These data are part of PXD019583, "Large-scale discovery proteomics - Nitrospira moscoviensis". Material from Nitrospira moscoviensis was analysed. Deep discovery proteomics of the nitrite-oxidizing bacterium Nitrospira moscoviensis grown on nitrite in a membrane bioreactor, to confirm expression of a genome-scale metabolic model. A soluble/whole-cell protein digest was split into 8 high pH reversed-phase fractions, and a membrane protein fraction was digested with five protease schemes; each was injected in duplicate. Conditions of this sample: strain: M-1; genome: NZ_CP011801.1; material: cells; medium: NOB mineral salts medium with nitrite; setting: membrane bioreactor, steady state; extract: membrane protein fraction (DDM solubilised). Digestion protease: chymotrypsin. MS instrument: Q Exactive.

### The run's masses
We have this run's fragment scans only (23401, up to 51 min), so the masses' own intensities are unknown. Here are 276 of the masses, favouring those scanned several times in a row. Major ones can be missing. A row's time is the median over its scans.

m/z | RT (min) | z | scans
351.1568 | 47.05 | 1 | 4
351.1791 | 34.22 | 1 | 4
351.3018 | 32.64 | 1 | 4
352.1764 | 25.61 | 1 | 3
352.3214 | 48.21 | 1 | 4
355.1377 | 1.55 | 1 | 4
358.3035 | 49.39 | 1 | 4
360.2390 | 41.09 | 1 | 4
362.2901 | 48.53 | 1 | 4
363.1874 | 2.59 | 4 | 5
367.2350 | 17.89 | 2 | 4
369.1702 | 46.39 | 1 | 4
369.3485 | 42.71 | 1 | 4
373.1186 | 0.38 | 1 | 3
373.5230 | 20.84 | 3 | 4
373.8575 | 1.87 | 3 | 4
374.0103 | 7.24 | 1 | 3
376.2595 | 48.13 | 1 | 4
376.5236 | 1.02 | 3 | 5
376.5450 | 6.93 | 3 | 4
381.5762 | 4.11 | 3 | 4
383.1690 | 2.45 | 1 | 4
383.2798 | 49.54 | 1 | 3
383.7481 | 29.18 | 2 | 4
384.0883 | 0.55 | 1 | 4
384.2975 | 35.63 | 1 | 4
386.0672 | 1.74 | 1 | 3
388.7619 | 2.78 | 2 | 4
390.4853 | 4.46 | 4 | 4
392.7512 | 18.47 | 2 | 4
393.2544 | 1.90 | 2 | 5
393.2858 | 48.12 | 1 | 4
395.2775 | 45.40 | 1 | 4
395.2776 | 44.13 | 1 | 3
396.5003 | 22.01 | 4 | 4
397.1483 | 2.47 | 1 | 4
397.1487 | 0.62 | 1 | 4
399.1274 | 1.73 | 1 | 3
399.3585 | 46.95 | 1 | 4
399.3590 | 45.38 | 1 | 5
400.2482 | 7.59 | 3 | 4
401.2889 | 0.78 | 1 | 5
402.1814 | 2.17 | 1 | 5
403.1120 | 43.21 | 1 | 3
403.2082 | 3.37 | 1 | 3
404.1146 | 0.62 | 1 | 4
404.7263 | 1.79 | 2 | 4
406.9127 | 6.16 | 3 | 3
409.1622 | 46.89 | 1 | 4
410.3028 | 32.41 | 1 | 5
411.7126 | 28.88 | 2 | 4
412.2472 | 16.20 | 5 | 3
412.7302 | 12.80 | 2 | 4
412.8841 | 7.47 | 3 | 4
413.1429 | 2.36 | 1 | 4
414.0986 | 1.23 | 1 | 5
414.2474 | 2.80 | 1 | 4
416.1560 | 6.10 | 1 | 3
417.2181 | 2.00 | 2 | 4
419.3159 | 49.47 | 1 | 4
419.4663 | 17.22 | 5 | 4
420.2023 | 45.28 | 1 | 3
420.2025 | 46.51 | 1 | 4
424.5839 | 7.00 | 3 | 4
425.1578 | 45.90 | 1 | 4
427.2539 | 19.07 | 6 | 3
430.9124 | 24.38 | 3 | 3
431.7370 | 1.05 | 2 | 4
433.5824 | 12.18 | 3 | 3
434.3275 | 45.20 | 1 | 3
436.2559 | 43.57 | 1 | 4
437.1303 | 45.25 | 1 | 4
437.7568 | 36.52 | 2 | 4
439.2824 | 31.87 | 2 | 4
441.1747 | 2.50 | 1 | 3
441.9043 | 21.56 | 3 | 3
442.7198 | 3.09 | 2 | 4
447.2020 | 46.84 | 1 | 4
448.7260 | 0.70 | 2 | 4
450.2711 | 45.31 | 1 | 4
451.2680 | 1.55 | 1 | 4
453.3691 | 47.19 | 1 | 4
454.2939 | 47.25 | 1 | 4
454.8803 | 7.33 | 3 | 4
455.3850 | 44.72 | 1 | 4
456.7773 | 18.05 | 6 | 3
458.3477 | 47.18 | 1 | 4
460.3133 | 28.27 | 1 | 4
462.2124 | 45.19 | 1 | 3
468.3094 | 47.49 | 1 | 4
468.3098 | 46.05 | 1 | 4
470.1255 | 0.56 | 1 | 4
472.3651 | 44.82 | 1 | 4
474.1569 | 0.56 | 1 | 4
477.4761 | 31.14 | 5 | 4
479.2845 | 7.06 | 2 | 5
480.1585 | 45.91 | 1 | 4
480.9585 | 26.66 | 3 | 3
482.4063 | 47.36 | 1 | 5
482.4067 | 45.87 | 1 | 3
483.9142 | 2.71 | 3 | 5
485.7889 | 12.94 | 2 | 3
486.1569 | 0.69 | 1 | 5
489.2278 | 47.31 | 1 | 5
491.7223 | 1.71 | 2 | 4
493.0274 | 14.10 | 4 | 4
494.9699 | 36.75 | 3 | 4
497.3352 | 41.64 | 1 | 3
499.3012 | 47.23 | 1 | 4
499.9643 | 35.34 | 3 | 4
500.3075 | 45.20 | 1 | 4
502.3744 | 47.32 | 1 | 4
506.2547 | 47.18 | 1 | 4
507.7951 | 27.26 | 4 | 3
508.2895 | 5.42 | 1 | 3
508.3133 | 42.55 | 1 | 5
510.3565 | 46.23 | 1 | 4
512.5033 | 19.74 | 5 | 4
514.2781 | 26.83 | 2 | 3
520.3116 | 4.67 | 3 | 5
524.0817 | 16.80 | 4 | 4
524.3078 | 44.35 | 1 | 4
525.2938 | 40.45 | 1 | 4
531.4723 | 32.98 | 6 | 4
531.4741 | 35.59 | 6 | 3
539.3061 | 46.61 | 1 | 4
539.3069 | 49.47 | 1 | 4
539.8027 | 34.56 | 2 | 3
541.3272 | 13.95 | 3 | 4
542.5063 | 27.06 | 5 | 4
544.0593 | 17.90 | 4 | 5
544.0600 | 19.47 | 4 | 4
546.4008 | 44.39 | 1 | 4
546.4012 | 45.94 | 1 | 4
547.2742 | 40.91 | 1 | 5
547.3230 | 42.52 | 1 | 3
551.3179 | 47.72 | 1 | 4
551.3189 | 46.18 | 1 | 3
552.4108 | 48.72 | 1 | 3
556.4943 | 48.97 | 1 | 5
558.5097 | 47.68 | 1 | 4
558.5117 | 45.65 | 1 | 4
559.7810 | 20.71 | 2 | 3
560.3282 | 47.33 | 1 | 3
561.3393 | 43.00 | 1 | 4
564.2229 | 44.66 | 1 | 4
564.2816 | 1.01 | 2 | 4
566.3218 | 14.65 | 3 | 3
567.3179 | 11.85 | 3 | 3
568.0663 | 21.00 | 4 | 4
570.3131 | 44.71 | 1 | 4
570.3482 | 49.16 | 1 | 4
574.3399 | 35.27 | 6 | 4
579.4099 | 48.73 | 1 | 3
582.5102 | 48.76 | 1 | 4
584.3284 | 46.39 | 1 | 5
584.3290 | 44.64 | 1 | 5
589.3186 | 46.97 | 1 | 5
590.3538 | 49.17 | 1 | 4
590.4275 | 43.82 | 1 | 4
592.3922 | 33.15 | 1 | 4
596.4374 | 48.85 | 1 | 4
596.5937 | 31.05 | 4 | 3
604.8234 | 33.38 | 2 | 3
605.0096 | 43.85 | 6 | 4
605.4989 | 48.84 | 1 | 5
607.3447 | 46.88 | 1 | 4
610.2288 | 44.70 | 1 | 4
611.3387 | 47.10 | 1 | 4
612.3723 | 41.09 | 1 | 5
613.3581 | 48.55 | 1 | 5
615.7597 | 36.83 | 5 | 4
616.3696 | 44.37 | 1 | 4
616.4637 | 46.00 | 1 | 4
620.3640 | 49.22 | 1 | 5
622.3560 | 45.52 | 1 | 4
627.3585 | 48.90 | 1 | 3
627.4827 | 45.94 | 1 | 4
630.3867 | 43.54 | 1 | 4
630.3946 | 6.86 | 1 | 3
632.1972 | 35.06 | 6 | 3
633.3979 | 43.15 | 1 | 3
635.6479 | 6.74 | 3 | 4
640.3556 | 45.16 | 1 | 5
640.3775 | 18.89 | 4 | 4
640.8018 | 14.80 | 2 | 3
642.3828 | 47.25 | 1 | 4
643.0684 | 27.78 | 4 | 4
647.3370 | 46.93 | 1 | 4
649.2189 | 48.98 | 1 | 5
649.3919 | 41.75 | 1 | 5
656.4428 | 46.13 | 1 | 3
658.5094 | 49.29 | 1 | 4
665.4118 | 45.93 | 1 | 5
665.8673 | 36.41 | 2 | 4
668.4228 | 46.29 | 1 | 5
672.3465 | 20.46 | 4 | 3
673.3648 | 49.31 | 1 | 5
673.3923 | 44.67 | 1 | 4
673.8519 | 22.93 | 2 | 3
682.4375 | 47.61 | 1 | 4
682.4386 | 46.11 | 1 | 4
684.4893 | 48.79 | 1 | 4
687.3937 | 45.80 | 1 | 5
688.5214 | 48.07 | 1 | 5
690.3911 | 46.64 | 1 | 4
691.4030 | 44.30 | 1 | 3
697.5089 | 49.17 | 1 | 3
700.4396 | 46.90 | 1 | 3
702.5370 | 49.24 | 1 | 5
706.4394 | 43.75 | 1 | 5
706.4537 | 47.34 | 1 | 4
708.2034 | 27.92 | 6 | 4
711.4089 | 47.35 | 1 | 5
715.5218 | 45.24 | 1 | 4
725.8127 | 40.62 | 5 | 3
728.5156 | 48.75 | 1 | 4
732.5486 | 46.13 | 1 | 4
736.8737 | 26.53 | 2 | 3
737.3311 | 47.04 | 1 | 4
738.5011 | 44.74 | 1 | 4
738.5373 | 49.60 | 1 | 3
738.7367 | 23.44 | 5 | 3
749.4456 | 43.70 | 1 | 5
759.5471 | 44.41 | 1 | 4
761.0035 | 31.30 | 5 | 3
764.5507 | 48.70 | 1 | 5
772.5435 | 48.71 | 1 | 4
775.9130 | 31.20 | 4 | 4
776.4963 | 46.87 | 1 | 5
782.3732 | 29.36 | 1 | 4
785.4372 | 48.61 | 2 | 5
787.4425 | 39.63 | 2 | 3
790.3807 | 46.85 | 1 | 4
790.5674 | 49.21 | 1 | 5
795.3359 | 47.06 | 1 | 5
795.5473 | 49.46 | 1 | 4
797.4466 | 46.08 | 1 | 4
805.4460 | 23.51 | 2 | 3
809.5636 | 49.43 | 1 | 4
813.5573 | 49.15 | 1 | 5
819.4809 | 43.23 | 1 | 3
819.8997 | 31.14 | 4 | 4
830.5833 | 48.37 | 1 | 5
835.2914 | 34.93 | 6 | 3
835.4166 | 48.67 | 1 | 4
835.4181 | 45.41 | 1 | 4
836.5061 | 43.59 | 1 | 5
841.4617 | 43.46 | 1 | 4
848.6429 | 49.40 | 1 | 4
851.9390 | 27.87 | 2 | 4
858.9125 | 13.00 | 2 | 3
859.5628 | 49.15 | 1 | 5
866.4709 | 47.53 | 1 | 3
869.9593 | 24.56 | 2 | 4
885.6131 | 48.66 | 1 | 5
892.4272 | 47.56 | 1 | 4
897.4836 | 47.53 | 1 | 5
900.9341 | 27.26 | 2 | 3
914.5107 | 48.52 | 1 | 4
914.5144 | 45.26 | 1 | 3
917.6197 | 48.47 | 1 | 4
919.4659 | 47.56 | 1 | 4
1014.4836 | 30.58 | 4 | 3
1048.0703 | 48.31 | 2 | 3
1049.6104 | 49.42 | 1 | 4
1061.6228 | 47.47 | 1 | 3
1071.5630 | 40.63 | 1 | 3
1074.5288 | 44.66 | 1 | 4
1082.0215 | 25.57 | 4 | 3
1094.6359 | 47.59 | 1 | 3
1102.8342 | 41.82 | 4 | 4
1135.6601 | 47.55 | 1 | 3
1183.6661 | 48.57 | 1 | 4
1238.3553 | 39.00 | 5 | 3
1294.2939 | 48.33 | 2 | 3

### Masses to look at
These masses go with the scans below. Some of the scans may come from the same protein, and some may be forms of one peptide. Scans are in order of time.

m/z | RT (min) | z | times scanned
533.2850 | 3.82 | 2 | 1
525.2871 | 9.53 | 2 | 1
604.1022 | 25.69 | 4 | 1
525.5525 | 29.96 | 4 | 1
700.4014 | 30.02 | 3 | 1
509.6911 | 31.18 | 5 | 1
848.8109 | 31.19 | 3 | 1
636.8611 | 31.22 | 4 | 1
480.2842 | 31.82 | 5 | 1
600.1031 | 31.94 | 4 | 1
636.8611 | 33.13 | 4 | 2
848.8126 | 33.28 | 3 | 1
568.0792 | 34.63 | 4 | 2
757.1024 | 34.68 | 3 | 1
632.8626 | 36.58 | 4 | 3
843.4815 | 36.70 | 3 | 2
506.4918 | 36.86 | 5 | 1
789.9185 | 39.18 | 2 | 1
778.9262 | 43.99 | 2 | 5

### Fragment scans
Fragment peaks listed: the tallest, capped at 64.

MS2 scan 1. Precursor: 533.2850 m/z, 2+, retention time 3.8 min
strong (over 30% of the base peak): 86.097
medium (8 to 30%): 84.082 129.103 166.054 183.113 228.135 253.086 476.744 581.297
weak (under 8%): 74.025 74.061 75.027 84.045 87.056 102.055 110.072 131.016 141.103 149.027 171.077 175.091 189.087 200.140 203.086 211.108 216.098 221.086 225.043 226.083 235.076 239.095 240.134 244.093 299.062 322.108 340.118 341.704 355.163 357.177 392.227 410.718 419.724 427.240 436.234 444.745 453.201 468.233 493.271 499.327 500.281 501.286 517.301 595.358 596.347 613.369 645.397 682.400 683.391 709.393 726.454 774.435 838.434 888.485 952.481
Call: INEKKISSM[Oxidation] (high, 99%)
Peak labels: 86.097 -> imm. L/I, 166.054 -> y1, 84.082 -> imm. K-NH3, 228.135 -> b2, 253.086 -> y2, 476.744 -> y8^2, 581.297 -> y5, 709.393 -> y6, 468.233 -> y8-NH3^2, 613.369 -> b5, 211.108 -> b2-NH3, 838.434 -> y7, 444.745 -> y8-CH4SO^2, 244.093 -> int. NE, 200.140 -> a2, 501.286 -> parent-CH4SO^2, 189.087 -> y2-CH4SO, 340.118 -> y3, 216.098 -> int. NE-CO, 952.481 -> y8, 102.055 -> imm. E, 357.177 -> b3, 645.397 -> y6-CH4SO, 87.056 -> imm. N, 453.201 -> y4, 500.281 -> int. NEKK, 499.327 -> int. EKKI, 517.301 -> y5-CH4SO, 726.454 -> b6, 596.347 -> b5-NH3, 774.435 -> y7-CH4SO, 410.718 -> y7-H2O^2, 235.076 -> y2-H2O, 595.358 -> b5-H2O, 226.083 -> int. NE-H2O, 84.045 -> imm. E-H2O, 322.108 -> y3-H2O, 888.485 -> y8-CH4SO, 419.724 -> y7^2

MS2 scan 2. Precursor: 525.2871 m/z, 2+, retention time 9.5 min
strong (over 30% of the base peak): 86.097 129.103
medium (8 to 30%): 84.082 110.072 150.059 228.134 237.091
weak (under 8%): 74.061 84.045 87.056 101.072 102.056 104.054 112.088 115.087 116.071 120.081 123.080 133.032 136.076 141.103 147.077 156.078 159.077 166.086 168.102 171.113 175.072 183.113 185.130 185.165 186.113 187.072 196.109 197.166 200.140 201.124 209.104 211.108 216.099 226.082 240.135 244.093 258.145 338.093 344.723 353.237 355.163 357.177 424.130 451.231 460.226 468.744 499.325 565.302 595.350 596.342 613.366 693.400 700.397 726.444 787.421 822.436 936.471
Against scan 1, this peptide measures about 16.00 Da lighter. The peaks in common include scan 1's b2, b3, b5 and b6. Moved by the same mass: scan 1's y1 to 150.059, y2 to 237.091, y5 to 565.302, y6 to 693.400, y7 to 822.436.
Call: INEKKISSM (high, 99%)
Peak labels: 86.097 -> imm. L/I, 84.082 -> imm. K-NH3, 150.059 -> y1, 228.134 -> b2, 237.091 -> y2, 104.054 -> imm. M, 183.113 -> int. IS-H2O, 468.744 -> y8^2, 200.140 -> a2, 693.400 -> y6, 211.108 -> b2-NH3, 565.302 -> y5, 244.093 -> int. NE, 240.135 -> int. EK-H2O, 822.436 -> y7, 84.045 -> imm. E-H2O, 102.056 -> imm. E, 613.366 -> b5, 175.072 -> int. SS, 216.099 -> int. NE-CO, 460.226 -> y8-NH3^2, 87.056 -> imm. N, 596.342 -> b5-NH3, 147.077 -> int. SS-CO, 936.471 -> y8, 499.325 -> int. EKKI, 258.145 -> int. EK, 226.082 -> int. NE-H2O, 357.177 -> b3, 201.124 -> int. IS, 726.444 -> b6, 595.350 -> b5-H2O

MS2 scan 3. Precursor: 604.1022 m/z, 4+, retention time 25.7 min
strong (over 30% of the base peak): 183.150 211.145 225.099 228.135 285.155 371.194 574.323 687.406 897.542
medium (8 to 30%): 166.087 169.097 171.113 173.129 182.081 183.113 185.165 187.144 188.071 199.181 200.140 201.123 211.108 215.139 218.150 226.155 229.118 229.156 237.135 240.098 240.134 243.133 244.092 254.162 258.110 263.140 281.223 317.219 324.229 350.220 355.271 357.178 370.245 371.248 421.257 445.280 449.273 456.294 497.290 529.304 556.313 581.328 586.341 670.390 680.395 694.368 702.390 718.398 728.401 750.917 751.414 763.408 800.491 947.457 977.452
Call: INEKKISSM[Oxidation]KDLLPILEQVAK (high, 99%)
Peak labels: 687.406 -> y6, 897.542 -> y8, 574.323 -> y5, 228.135 -> b2, 371.194 -> int. LEQ, 800.491 -> y7, 200.140 -> a2, 201.123 -> y2-NH3, 680.395 -> int. PILEQV, 357.178 -> b3, 218.150 -> y2, 317.219 -> y3, 581.328 -> int. PILEQ, 702.390 -> b12^2, 445.280 -> y4, 211.108 -> b2-NH3, 449.273 -> y8^2, 324.229 -> int. LLP, 556.313 -> y5-H2O

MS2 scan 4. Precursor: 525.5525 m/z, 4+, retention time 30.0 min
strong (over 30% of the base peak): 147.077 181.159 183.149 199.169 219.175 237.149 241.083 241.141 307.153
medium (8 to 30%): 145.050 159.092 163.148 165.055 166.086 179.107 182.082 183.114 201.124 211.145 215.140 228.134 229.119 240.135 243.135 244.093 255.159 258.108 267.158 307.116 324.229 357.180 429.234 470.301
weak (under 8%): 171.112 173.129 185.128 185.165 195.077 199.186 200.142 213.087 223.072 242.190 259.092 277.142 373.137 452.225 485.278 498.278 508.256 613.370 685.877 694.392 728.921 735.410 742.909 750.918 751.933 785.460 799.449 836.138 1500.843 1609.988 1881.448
Relative to scan 2, this peptide measures about 1049.62 Da heavier. Shared peaks include scan 2's b2, b3 and b5.
Call: INEKKISSMKDLLPILEQ (fairly high, 90%)
Peak labels: 147.077 -> y1, 258.108 -> y2-H2O, 228.134 -> b2, 357.180 -> b3, 613.370 -> b5, 694.392 -> b12^2, 200.142 -> a2, 799.449 -> b14^2, 1500.843 -> b13, 750.918 -> b13^2, 485.278 -> b4, 259.092 -> y2-NH3, 735.410 -> y13-NH3^2, 685.877 -> b12-NH3^2

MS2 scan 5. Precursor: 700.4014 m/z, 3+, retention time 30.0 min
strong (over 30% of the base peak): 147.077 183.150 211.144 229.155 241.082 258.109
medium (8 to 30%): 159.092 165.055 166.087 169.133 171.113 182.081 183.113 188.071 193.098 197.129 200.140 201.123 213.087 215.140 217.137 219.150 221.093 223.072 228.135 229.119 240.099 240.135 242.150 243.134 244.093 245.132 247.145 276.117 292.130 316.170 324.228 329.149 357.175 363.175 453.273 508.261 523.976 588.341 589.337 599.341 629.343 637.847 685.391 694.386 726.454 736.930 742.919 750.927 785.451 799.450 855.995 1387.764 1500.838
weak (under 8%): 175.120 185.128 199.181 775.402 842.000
The same neutral mass as scan 4, at another charge and at about the same time. Shared peaks include scan 4's b2, b3, b12^2, b13, b13^2, b14^2 and y1.
Call: INEKKISSMKDLLPILEQ (high, 99%)
Peak labels: 147.077 -> y1, 258.109 -> y2-H2O, 228.135 -> b2, 750.927 -> b13^2, 324.228 -> int. LLP, 357.175 -> b3, 276.117 -> y2, 799.450 -> b14^2, 599.341 -> y5, 726.454 -> b6, 694.386 -> b12^2, 200.140 -> a2, 1500.838 -> b13, 453.273 -> int. PILE, 685.391 -> b12-H2O^2, 1387.764 -> b12, 855.995 -> b15^2, 637.847 -> b11^2

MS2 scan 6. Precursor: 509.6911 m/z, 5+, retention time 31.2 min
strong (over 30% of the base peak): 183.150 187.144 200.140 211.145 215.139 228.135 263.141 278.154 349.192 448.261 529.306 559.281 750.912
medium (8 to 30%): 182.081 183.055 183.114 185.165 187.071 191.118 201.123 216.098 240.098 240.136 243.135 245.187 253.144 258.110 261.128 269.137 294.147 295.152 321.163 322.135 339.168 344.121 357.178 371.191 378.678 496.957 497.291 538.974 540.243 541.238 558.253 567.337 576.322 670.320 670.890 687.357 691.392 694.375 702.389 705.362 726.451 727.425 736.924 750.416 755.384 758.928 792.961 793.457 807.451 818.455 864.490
Relative to scan 3, the neutral mass is about 131.04 Da heavier. Recurring here: scan 3's b2, b3 and b12^2. Moved by the same mass: scan 3's y2 to 349.192 (y3 here), y3 to 448.261 (y4 here), y4 to 576.322 (y5 here), y5 to 705.362 (y6 here), y6 to 818.455 (y7 here).
Call: INEKKISSM[Oxidation]KDLLPILEQVAKM (high, 99%)
Peak labels: 200.140 -> a2, 278.154 -> y2, 349.192 -> y3, 448.261 -> y4, 228.135 -> b2, 576.322 -> y5, 357.178 -> b3, 339.168 -> b3-H2O, 758.928 -> b13^2, 702.389 -> b12^2, 687.357 -> y6-H2O, 261.128 -> y2-NH3, 726.451 -> b6, 750.416 -> b13-NH3^2, 371.191 -> int. LEQ, 807.451 -> b14^2, 818.455 -> y7, 705.362 -> y6

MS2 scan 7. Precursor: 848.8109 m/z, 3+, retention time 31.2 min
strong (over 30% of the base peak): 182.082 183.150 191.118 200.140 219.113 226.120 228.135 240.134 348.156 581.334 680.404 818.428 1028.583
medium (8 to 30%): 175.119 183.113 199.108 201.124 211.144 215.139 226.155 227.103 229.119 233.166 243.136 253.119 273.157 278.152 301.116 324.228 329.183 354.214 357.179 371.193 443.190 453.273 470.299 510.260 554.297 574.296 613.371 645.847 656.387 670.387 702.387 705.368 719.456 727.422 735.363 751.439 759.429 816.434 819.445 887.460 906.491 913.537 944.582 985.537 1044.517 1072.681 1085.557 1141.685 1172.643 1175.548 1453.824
The same neutral mass as scan 6, in a different charge state and at about the same time. Recurring here: scan 6's b2, b3, b12^2, y2 and y6.
Call: INEKKISSM[Oxidation]KDLLPILEQVAKM (fairly high, 90%)
Peak labels: 1028.583 -> y9, 228.135 -> b2, 200.140 -> a2, 818.428 -> y7, 680.404 -> int. PILEQV, 581.334 -> int. PILEQ, 702.387 -> b12^2, 913.537 -> y8-H2O, 324.228 -> int. LLP, 613.371 -> b5, 278.152 -> y2, 357.179 -> b3, 453.273 -> int. PILE, 371.193 -> int. LEQ, 243.136 -> b4^2, 705.368 -> y6, 1141.685 -> y10, 645.847 -> b11^2, 329.183 -> a3, 470.299 -> int. KDLL

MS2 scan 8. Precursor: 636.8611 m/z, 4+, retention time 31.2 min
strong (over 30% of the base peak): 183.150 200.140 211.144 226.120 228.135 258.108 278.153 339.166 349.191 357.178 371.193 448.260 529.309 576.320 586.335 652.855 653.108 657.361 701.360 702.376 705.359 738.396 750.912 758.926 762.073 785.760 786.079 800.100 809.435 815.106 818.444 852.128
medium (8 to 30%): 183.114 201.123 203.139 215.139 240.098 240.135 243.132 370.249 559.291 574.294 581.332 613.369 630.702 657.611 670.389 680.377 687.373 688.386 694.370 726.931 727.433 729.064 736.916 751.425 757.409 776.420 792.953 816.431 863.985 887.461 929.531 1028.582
Same neutral mass as scan 6, in a different charge state and at about the same time. Shared peaks include that scan's b12^2, b13^2, y2, y3, y4, y5, y6 and y7.
Call: INEKKISSM[Oxidation]KDLLPILEQVAKM (high, 99%)
Peak labels: 200.140 -> a2, 818.444 -> y7, 349.191 -> y3, 278.153 -> y2, 705.359 -> y6, 228.135 -> b2, 357.178 -> b3, 758.926 -> b13^2, 371.193 -> int. LEQ, 702.376 -> b12^2, 339.166 -> b3-H2O, 576.320 -> y5, 448.260 -> y4, 559.291 -> y5-NH3, 1028.582 -> y9, 581.332 -> int. PILEQ, 863.985 -> b15^2, 613.369 -> b5

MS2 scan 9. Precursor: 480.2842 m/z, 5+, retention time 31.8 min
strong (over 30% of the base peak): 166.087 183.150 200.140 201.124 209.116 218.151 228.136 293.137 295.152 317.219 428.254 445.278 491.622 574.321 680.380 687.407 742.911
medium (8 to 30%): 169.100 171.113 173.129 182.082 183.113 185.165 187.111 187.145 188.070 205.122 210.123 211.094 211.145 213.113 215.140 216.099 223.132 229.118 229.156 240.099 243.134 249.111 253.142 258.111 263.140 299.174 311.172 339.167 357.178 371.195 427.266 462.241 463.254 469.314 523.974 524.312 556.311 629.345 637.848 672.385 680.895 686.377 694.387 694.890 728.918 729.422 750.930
Relative to scan 3, this peptide measures about 16.00 Da lighter. Recurring here: scan 3's b2, b3, y2, y3, y4, y5 and y6. Shifted by that mass, divided by the ion's charge: that scan's b12^2 to 694.387.
Call: INEKKISSMKDLLPILEQVAK (high, 99%)
Peak labels: 687.407 -> y6, 574.321 -> y5, 218.151 -> y2, 228.136 -> b2, 317.219 -> y3, 428.254 -> y4-NH3, 200.140 -> a2, 445.278 -> y4, 201.124 -> y2-NH3, 750.930 -> b13^2, 556.311 -> y5-H2O, 694.890 -> b12^2 isotope, 371.195 -> int. LEQ, 694.387 -> b12^2, 357.178 -> b3, 637.848 -> b11^2, 210.123 -> b2-H2O, 339.167 -> b3-H2O, 427.266 -> y4-H2O, 299.174 -> int. QVA

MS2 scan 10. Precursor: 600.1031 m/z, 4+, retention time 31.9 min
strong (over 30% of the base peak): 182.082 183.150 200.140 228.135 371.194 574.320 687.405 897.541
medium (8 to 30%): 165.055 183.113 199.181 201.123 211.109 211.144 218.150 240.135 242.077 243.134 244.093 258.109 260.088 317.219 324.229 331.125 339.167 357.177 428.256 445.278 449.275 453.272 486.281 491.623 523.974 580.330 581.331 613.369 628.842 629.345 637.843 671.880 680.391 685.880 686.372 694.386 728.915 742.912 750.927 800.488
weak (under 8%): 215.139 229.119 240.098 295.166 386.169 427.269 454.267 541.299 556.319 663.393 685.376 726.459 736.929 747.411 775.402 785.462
Same neutral mass as scan 9, at another charge and at about the same time. Recurring here: that scan's b11^2, b12^2, b13^2, y2, y3, y4, y5 and y6.
Call: INEKKISSMKDLLPILEQVAK (high, 99%)
Peak labels: 687.405 -> y6, 183.150 -> int. LP-CO, 897.541 -> y8, 228.135 -> b2, 574.320 -> y5, 371.194 -> int. LEQ, 200.140 -> a2, 800.488 -> y7, 449.275 -> y8^2, 211.144 -> int. LP, 218.150 -> y2, 694.386 -> b12^2, 445.278 -> y4, 581.331 -> int. PILEQ, 637.843 -> b11^2, 317.219 -> y3, 357.177 -> b3, 201.123 -> y2-NH3, 243.134 -> int. LE, 750.927 -> b13^2, 258.109 -> int. EQ, 629.345 -> b11-H2O^2 isotope, 339.167 -> b3-H2O, 324.229 -> int. LLP, 685.880 -> b12-H2O^2 isotope, 613.369 -> b5, 628.842 -> b11-H2O^2, 453.272 -> int. PILE, 580.330 -> b10^2, 211.109 -> b2-NH3, 244.093 -> int. NE, 240.098 -> int. EQ-H2O, 427.269 -> y4-H2O, 229.119 -> int. DL, 685.376 -> b12-H2O^2, 215.139 -> int. LE-CO

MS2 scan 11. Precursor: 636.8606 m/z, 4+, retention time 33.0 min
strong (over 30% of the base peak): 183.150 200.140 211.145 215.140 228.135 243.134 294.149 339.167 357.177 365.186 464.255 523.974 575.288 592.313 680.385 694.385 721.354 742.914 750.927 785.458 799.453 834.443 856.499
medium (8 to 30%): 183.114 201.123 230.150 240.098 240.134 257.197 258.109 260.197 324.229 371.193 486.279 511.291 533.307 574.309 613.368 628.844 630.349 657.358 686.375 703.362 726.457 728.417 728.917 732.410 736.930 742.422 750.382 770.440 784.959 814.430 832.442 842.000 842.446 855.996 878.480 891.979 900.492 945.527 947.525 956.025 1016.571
The same precursor as scan 8, but 2 min later. A modification may sit on another residue here, which would move the fragments between the two sites. Shared peaks include scan 8's b2, b3 and b5.
Call: INEKKISSMKDLLPILEQVAKM[Oxidation] (high, 99%)
Peak labels: 365.186 -> y3, 200.140 -> a2, 294.149 -> y2, 183.150 -> int. LP-CO, 750.927 -> b13^2, 464.255 -> y4, 211.145 -> int. LP, 575.288 -> y5-NH3, 834.443 -> y7, 721.354 -> y6, 228.135 -> b2, 243.134 -> int. LE, 592.313 -> y5, 694.385 -> b12^2, 856.499 -> b15^2 isotope, 799.453 -> b14^2, 357.177 -> b3, 215.140 -> int. LE-CO, 339.167 -> b3-H2O, 855.996 -> b15^2, 240.098 -> int. EQ-H2O, 657.358 -> y6-CH4SO, 371.193 -> int. LEQ, 183.114 -> int. IS-H2O, 258.109 -> int. EQ, 533.307 -> b14^3, 726.457 -> b6, 324.229 -> int. LLP, 770.440 -> y7-CH4SO, 230.150 -> y2-CH4SO, 613.368 -> b5, 201.123 -> int. IS, 947.525 -> y8, 628.844 -> b11-H2O^2, 257.197 -> int. KK

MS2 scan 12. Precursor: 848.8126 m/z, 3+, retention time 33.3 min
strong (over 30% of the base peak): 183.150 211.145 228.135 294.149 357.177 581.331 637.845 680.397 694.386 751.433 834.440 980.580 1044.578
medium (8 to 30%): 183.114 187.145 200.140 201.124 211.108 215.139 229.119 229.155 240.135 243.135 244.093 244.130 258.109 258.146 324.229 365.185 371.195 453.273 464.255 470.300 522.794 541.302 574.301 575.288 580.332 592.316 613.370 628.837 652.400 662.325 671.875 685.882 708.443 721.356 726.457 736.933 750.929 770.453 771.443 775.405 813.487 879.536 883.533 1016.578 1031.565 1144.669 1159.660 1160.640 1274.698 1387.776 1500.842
Same neutral mass as scan 8, at another charge, but 2 min later. A modification may sit on another residue here, which would move the fragments between the two sites. Shared peaks include that scan's b2, b3 and b5.
Call: INEKKISSMKDLLPILEQVAKM[Oxidation] (high, 99%)
Peak labels: 1044.578 -> y9, 980.580 -> y9-CH4SO, 183.150 -> int. LP-CO, 680.397 -> int. PILEQV, 228.135 -> b2, 294.149 -> y2, 581.331 -> int. PILEQ, 694.386 -> b12^2, 211.145 -> int. LP, 834.440 -> y7, 357.177 -> b3, 637.845 -> b11^2, 200.140 -> a2, 365.185 -> y3, 240.135 -> int. EK-H2O, 750.929 -> b13^2, 453.273 -> int. PILE, 201.124 -> int. IS, 1500.842 -> b13, 726.457 -> b6, 470.300 -> int. KDLL, 628.837 -> b11-H2O^2, 324.229 -> int. LLP, 1031.565 -> b9, 371.195 -> int. LEQ, 613.370 -> b5, 244.093 -> int. NE, 229.119 -> int. DL, 1387.776 -> b12, 721.356 -> y6, 464.255 -> y4, 183.114 -> int. IS-H2O, 522.794 -> y9^2, 592.316 -> y5, 575.288 -> y5-NH3, 243.135 -> int. LE, 883.533 -> y8-CH4SO, 215.139 -> int. LE-CO, 813.487 -> b7, 258.109 -> int. EQ, 211.108 -> b2-NH3, 708.443 -> b6-H2O, 1159.660 -> b10, 1274.698 -> b11, 258.146 -> int. EK, 580.332 -> b10^2, 244.130 -> int. KD, 685.882 -> b12-NH3^2

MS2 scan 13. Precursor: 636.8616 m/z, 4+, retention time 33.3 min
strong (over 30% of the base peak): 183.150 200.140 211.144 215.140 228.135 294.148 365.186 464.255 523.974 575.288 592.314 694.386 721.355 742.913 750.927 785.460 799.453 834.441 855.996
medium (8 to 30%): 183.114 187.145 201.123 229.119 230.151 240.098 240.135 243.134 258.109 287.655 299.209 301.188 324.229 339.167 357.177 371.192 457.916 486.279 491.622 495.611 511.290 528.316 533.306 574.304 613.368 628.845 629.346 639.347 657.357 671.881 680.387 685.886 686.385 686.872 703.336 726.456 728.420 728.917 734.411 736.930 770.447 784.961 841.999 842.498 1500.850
Same neutral mass as scan 12, in a different charge state and at about the same time. The peaks in common include that scan's b13, b13^2, y2, y3, y4, y5, y6 and y7.
Call: INEKKISSMKDLLPILEQVAKM[Oxidation] (high, 99%)
Peak labels: 365.186 -> y3, 294.148 -> y2, 183.150 -> int. LP-CO, 200.140 -> a2, 464.255 -> y4, 750.927 -> b13^2, 721.355 -> y6, 211.144 -> int. LP, 575.288 -> y5-NH3, 228.135 -> b2, 834.441 -> y7, 799.453 -> b14^2, 694.386 -> b12^2, 855.996 -> b15^2, 215.140 -> int. LE-CO, 592.314 -> y5, 240.098 -> int. EQ-H2O, 339.167 -> b3-H2O, 357.177 -> b3, 243.134 -> int. LE, 371.192 -> int. LEQ, 258.109 -> int. EQ, 533.306 -> b14^3, 183.114 -> int. IS-H2O, 770.447 -> y7-CH4SO, 726.456 -> b6, 657.357 -> y6-CH4SO, 324.229 -> int. LLP, 613.368 -> b5, 230.151 -> y2-CH4SO, 1500.850 -> b13, 201.123 -> int. IS, 301.188 -> y3-CH4SO, 299.209 -> int. VAK, 528.316 -> y5-CH4SO, 229.119 -> int. DL

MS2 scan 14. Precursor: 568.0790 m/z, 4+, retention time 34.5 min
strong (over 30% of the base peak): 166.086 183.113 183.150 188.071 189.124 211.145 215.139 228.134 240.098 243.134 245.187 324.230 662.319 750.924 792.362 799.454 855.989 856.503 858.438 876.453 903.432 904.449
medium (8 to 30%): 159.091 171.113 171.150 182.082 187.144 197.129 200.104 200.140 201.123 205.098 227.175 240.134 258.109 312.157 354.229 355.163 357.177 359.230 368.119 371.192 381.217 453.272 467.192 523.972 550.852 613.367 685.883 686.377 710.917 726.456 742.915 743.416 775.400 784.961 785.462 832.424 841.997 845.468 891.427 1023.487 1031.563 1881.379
Against scan 10, this peptide measures about 128.10 Da lighter. Recurring here: scan 10's b2, b3, b5 and b13^2. Shifted by that mass: that scan's y3 to 189.124 (y2 here).
Call: INEKKISSMKDLLPILEQVA (fairly high, 90%)
Peak labels: 189.124 -> y2, 855.989 -> b15^2, 228.134 -> b2, 750.924 -> b13^2, 799.454 -> b14^2, 357.177 -> b3, 726.456 -> b6, 200.140 -> a2, 171.113 -> y2-H2O, 613.367 -> b5, 685.883 -> b12-NH3^2, 1031.563 -> b9

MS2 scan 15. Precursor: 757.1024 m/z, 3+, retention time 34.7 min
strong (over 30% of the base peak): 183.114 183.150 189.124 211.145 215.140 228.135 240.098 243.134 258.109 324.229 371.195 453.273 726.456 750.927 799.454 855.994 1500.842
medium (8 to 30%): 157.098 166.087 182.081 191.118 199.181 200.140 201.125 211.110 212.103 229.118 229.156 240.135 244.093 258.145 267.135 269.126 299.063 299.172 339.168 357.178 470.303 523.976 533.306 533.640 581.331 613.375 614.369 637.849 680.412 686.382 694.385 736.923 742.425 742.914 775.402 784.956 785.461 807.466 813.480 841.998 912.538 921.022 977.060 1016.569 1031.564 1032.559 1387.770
Same neutral mass as scan 14, at another charge and at about the same time. Recurring here: scan 14's b3, b5, b6, b9, b13^2, b14^2, b15^2 and y2.
Call: INEKKISSMKDLLPILEQVA (high, 99%)
Peak labels: 228.135 -> b2, 855.994 -> b15^2, 750.927 -> b13^2, 189.124 -> y2, 799.454 -> b14^2, 324.229 -> int. LLP, 371.195 -> int. LEQ, 1500.842 -> b13, 726.456 -> b6, 453.273 -> int. PILE, 581.331 -> int. PILEQ, 357.178 -> b3, 694.385 -> b12^2, 912.538 -> b16^2, 299.172 -> y3-H2O, 200.140 -> a2, 613.375 -> b5, 211.110 -> b2-NH3, 813.480 -> b7, 977.060 -> b17^2, 1032.559 -> b9 isotope, 1031.564 -> b9, 1387.770 -> b12, 742.425 -> b13-NH3^2, 339.168 -> b3-H2O, 637.849 -> b11^2

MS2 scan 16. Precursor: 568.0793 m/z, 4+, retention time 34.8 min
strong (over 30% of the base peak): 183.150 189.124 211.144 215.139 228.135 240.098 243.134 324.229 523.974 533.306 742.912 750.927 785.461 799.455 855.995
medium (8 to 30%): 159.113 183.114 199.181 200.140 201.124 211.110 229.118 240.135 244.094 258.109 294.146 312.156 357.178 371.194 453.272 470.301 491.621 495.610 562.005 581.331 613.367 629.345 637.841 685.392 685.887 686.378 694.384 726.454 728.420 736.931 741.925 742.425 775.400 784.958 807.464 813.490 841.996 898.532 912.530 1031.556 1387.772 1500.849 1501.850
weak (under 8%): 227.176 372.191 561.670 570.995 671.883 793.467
The same precursor as scan 14 and at about the same time. Shared peaks include scan 14's b3, b5, b6, b9, b13^2, b14^2, b15^2 and y2.
Call: INEKKISSMKDLLPILEQVA (high, 99%)
Peak labels: 855.995 -> b15^2, 750.927 -> b13^2, 189.124 -> y2, 228.135 -> b2, 799.455 -> b14^2, 533.306 -> b14^3, 324.229 -> int. LLP, 357.178 -> b3, 694.384 -> b12^2, 726.454 -> b6, 453.272 -> int. PILE, 1501.850 -> b13 isotope, 581.331 -> int. PILEQ, 613.367 -> b5, 371.194 -> int. LEQ, 1500.849 -> b13, 211.110 -> b2-NH3, 912.530 -> b16^2, 1387.772 -> b12, 200.140 -> a2, 1031.556 -> b9, 637.841 -> b11^2, 470.301 -> int. KDLL, 685.392 -> y12^2, 813.490 -> b7, 741.925 -> b13-H2O^2, 372.191 -> int. NEK, 570.995 -> b15^3

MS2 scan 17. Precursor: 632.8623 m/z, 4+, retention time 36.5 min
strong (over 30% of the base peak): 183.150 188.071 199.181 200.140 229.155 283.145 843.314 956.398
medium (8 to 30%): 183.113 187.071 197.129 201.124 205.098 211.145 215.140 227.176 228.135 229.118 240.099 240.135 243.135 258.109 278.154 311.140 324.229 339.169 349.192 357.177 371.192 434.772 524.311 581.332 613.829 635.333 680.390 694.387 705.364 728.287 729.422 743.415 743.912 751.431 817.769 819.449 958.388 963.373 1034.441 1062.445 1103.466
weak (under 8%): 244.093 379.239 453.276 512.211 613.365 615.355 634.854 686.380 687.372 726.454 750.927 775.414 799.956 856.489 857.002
Relative to scan 7, the neutral mass is about 15.99 Da lighter. Shared peaks include scan 7's b2, b3, b5, y2 and y6. Shifted by that mass, divided by the ion's charge: scan 7's b12^2 to 694.387.
Call: INEKKISSMKDLLPILEQVAKM (fairly high, 90%)
Peak labels: 200.140 -> a2, 228.135 -> b2, 339.169 -> b3-H2O, 278.154 -> y2, 349.192 -> y3, 357.177 -> b3, 705.364 -> y6, 694.387 -> b12^2, 750.927 -> b13^2, 613.365 -> b5, 726.454 -> b6

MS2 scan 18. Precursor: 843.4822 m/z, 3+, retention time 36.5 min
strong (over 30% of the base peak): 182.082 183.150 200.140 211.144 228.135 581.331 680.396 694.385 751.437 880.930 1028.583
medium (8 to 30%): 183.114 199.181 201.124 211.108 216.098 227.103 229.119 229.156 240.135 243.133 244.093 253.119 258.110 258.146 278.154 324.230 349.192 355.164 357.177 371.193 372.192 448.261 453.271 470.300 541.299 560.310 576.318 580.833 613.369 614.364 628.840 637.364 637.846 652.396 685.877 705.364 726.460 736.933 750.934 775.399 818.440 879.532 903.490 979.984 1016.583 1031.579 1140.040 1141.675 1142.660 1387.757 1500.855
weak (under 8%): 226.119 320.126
The same neutral mass as scan 17, at another charge and at about the same time. Shared peaks include scan 17's b3, b5, b6, b12^2, b13^2, y2, y3 and y6.
Call: INEKKISSMKDLLPILEQVAKM (high, 99%)
Peak labels: 1028.583 -> y9, 680.396 -> int. PILEQV, 228.135 -> b2, 581.331 -> int. PILEQ, 200.140 -> a2, 694.385 -> b12^2, 453.271 -> int. PILE, 278.154 -> y2, 357.177 -> b3, 818.440 -> y7, 324.230 -> int. LLP, 371.193 -> int. LEQ, 637.846 -> b11^2, 628.840 -> b11-H2O^2, 1500.855 -> b13, 470.300 -> int. KDLL, 726.460 -> b6, 750.934 -> b13^2, 576.318 -> y5, 211.108 -> b2-NH3, 349.192 -> y3, 685.877 -> b12-NH3^2, 705.364 -> y6, 1387.757 -> b12, 1141.675 -> y10, 613.369 -> b5, 448.261 -> y4, 372.192 -> int. NEK

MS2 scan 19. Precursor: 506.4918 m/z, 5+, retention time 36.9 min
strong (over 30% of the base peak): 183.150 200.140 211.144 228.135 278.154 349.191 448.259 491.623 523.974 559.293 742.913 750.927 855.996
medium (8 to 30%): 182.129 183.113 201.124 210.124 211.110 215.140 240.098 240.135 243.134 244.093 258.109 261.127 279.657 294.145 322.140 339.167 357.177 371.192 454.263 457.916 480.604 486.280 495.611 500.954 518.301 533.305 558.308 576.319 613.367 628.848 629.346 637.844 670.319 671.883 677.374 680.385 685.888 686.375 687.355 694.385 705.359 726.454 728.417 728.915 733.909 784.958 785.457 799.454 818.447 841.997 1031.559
Same neutral mass as scan 18, in a different charge state and at about the same time. The peaks in common include that scan's b12^2, b13^2, y2, y3, y4, y5, y6 and y7.
Call: INEKKISSMKDLLPILEQVAKM (high, 99%)
Peak labels: 200.140 -> a2, 349.191 -> y3, 278.154 -> y2, 448.259 -> y4, 183.150 -> int. LP-CO, 750.927 -> b13^2, 559.293 -> y5-NH3, 228.135 -> b2, 855.996 -> b15^2, 211.144 -> int. LP, 240.098 -> int. EQ-H2O, 694.385 -> b12^2, 533.305 -> b14^3, 576.319 -> y5, 183.113 -> int. IS-H2O, 799.454 -> b14^2, 357.177 -> b3, 339.167 -> b3-H2O, 243.134 -> int. LE, 705.359 -> y6, 258.109 -> int. EQ, 687.355 -> y6-H2O, 726.454 -> b6, 637.844 -> b11^2, 201.124 -> int. IS, 261.127 -> y2-NH3, 613.367 -> b5, 500.954 -> b13^3, 215.140 -> int. LE-CO, 211.110 -> b2-NH3, 244.093 -> int. NE, 818.447 -> y7, 1031.559 -> b9, 210.124 -> b2-H2O, 371.192 -> int. LEQ

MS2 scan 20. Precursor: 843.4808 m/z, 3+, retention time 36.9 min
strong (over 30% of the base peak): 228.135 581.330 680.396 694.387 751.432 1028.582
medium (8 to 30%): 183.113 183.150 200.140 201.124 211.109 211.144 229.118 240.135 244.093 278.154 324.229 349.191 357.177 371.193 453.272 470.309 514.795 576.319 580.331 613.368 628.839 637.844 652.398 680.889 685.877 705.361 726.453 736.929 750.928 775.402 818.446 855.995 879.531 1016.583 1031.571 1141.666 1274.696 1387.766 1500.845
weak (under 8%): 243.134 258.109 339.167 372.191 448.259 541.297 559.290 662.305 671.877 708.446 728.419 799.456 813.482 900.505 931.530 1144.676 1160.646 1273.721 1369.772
Same neutral mass as scan 17, at another charge and at about the same time. The peaks in common include scan 17's b3, b5, b6, b12^2, b13^2, y2, y3 and y6.
Call: INEKKISSMKDLLPILEQVAKM (high, 99%)
Peak labels: 1028.582 -> y9, 680.396 -> int. PILEQV, 751.432 -> b13^2 isotope, 581.330 -> int. PILEQ, 694.387 -> b12^2, 228.135 -> b2, 183.150 -> int. LP-CO, 200.140 -> a2, 750.928 -> b13^2, 637.844 -> b11^2, 278.154 -> y2, 211.144 -> int. LP, 357.177 -> b3, 453.272 -> int. PILE, 818.446 -> y7, 324.229 -> int. LLP, 628.839 -> b11-H2O^2, 726.453 -> b6, 371.193 -> int. LEQ, 1500.845 -> b13, 349.191 -> y3, 580.331 -> b10^2, 201.124 -> int. IS, 613.368 -> b5, 705.361 -> y6, 229.118 -> int. DL, 183.113 -> int. IS-H2O, 244.093 -> int. NE, 576.319 -> y5, 1141.666 -> y10, 514.795 -> y9^2, 211.109 -> b2-NH3, 1387.766 -> b12, 685.877 -> b12-NH3^2, 855.995 -> b15^2, 931.530 -> y8, 1369.772 -> y12, 258.109 -> int. EQ, 243.134 -> int. LE, 372.191 -> int. NEK, 799.456 -> b14^2, 448.259 -> y4, 339.167 -> b3-H2O, 813.482 -> b7, 559.290 -> y5-NH3, 708.446 -> b6-H2O

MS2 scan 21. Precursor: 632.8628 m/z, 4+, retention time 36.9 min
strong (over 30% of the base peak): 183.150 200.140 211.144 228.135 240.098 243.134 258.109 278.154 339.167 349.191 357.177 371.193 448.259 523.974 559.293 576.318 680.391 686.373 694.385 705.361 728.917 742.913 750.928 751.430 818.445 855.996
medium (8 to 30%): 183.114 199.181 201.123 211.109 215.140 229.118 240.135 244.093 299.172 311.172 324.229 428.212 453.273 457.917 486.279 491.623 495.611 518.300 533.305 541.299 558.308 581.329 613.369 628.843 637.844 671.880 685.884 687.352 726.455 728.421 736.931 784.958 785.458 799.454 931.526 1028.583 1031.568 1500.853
The same neutral mass as scan 19, at another charge and at about the same time. Shared peaks include that scan's b14^3, b15^2, y2, y3, y4, y5, y6 and y7.
Call: INEKKISSMKDLLPILEQVAKM (high, 99%)
Peak labels: 183.150 -> int. LP-CO, 200.140 -> a2, 278.154 -> y2, 818.445 -> y7, 349.191 -> y3, 705.361 -> y6, 211.144 -> int. LP, 228.135 -> b2, 751.430 -> b13^2 isotope, 750.928 -> b13^2, 371.193 -> int. LEQ, 694.385 -> b12^2, 357.177 -> b3, 448.259 -> y4, 339.167 -> b3-H2O, 240.098 -> int. EQ-H2O, 576.318 -> y5, 855.996 -> b15^2, 243.134 -> int. LE, 258.109 -> int. EQ, 559.293 -> y5-NH3, 799.454 -> b14^2, 1028.583 -> y9, 581.329 -> int. PILEQ, 637.844 -> b11^2, 183.114 -> int. IS-H2O, 726.455 -> b6, 687.352 -> y6-H2O, 215.140 -> int. LE-CO, 613.369 -> b5, 324.229 -> int. LLP, 628.843 -> b11-H2O^2, 533.305 -> b14^3, 211.109 -> b2-NH3, 201.123 -> int. IS, 453.273 -> int. PILE, 244.093 -> int. NE, 229.118 -> int. DL, 931.526 -> y8, 1500.853 -> b13, 299.172 -> int. QVA, 428.212 -> int. EQVA

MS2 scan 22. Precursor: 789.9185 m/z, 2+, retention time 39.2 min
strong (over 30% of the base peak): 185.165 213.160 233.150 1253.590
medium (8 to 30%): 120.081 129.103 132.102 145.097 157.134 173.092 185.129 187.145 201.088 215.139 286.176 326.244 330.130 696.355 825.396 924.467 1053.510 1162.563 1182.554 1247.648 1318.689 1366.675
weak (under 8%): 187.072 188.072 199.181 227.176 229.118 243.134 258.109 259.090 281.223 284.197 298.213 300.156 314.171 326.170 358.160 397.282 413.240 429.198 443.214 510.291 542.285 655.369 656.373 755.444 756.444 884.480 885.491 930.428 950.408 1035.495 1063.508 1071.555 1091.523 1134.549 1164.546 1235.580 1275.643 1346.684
Call: VIIAEEVEGEALATL with a sodium ion in place of a proton (+21.982 Da); the site is not settled (fairly high, 90%)
Peak labels: 185.165 -> a2, 213.160 -> b2, 233.150 -> y2, 1253.590 -> y12, 1366.675 -> y13, 173.092 -> int. AT, 185.129 -> int. IA, 326.244 -> b3, 1182.554 -> y11, 1053.510 -> y10, 132.102 -> y1, 696.355 -> y7, 924.467 -> y9, 1162.563 -> b11, 157.134 -> int. IA-CO, 145.097 -> int. AT-CO, 286.176 -> y3-H2O, 215.139 -> y2-H2O, 1318.689 -> a13, 201.088 -> int. AE, 825.396 -> y8, 1247.648 -> a12, 330.130 -> int. AEE, 314.171 -> int. IAE, 187.072 -> int. EG, 1091.523 -> b10, 397.282 -> b4, 655.369 -> b6, 1035.495 -> y10-H2O, 429.198 -> int. AEEV, 1346.684 -> b13, 229.118 -> int. EV, 199.181 -> int. II-CO, 443.214 -> int. IAEE, 1275.643 -> b12, 1235.580 -> y12-H2O, 1164.546 -> y11-H2O, 227.176 -> int. II, 358.160 -> int. EEV, 298.213 -> int. IIA

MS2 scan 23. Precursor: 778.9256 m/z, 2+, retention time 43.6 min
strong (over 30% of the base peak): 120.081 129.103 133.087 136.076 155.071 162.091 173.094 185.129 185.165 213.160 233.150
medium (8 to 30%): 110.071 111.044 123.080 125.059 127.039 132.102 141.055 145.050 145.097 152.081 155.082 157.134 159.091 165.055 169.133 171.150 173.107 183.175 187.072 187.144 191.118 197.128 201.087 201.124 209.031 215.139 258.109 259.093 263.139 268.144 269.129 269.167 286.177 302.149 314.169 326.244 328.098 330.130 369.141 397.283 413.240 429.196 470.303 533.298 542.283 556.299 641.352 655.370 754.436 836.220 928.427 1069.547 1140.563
Relative to scan 22, this peptide measures about 21.99 Da lighter. Recurring here: that scan's b2, b3, b4, b6, y1 and y2. Shifted by that mass: that scan's b10 to 1069.547.
Call: VIIAEEVEGEALATL (high, 99%)
Peak labels: 233.150 -> y2, 213.160 -> b2, 185.165 -> a2, 132.102 -> y1, 215.139 -> y2-H2O, 655.370 -> b6, 286.177 -> y3-H2O, 326.244 -> b3, 470.303 -> y5-H2O, 330.130 -> int. AEE, 754.436 -> b7, 1069.547 -> b10, 429.196 -> int. AEEV, 397.283 -> b4, 314.169 -> int. IAE, 258.109 -> int. GEA

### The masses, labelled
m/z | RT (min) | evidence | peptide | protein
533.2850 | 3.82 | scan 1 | INEKKISSM[Oxidation] | groEL
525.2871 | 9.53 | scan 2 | INEKKISSM | groEL
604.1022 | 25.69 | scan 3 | INEKKISSM[Oxidation]KDLLPILEQVAK | groEL
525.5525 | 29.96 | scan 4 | INEKKISSMKDLLPILEQ | groEL
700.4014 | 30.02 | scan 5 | INEKKISSMKDLLPILEQ | groEL
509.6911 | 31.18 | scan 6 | INEKKISSM[Oxidation]KDLLPILEQVAKM | groEL
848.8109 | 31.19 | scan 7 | INEKKISSM[Oxidation]KDLLPILEQVAKM | groEL
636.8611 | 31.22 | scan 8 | INEKKISSM[Oxidation]KDLLPILEQVAKM | groEL
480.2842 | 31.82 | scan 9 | INEKKISSMKDLLPILEQVAK | groEL
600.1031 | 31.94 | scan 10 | INEKKISSMKDLLPILEQVAK | groEL
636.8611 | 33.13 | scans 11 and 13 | INEKKISSMKDLLPILEQVAKM[Oxidation] | groEL
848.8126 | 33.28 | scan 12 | INEKKISSMKDLLPILEQVAKM[Oxidation] | groEL
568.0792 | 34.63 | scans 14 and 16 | INEKKISSMKDLLPILEQVA | groEL
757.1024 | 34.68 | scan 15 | INEKKISSMKDLLPILEQVA | groEL
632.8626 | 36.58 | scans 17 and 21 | INEKKISSMKDLLPILEQVAKM | groEL
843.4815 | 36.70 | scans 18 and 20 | INEKKISSMKDLLPILEQVAKM | groEL
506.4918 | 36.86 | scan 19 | INEKKISSMKDLLPILEQVAKM | groEL
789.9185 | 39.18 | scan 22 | VIIAEEVEGEALATL + a sodium ion in place of a proton (+21.982 Da) (site open) | groEL
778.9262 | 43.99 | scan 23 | VIIAEEVEGEALATL | groEL

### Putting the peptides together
- Scans 1, 2, 3, 4, 5, 6, 7, 8, 9, 10, 11, 12, 13, 14, 15, 16, 17, 18, 19, 20, 21, 22 and 23: 6 peptides of Chaperonin GroEL (groEL, A0A0K2G9S5). These scans cover residues 221-242 and 247-261 of its 545 residues.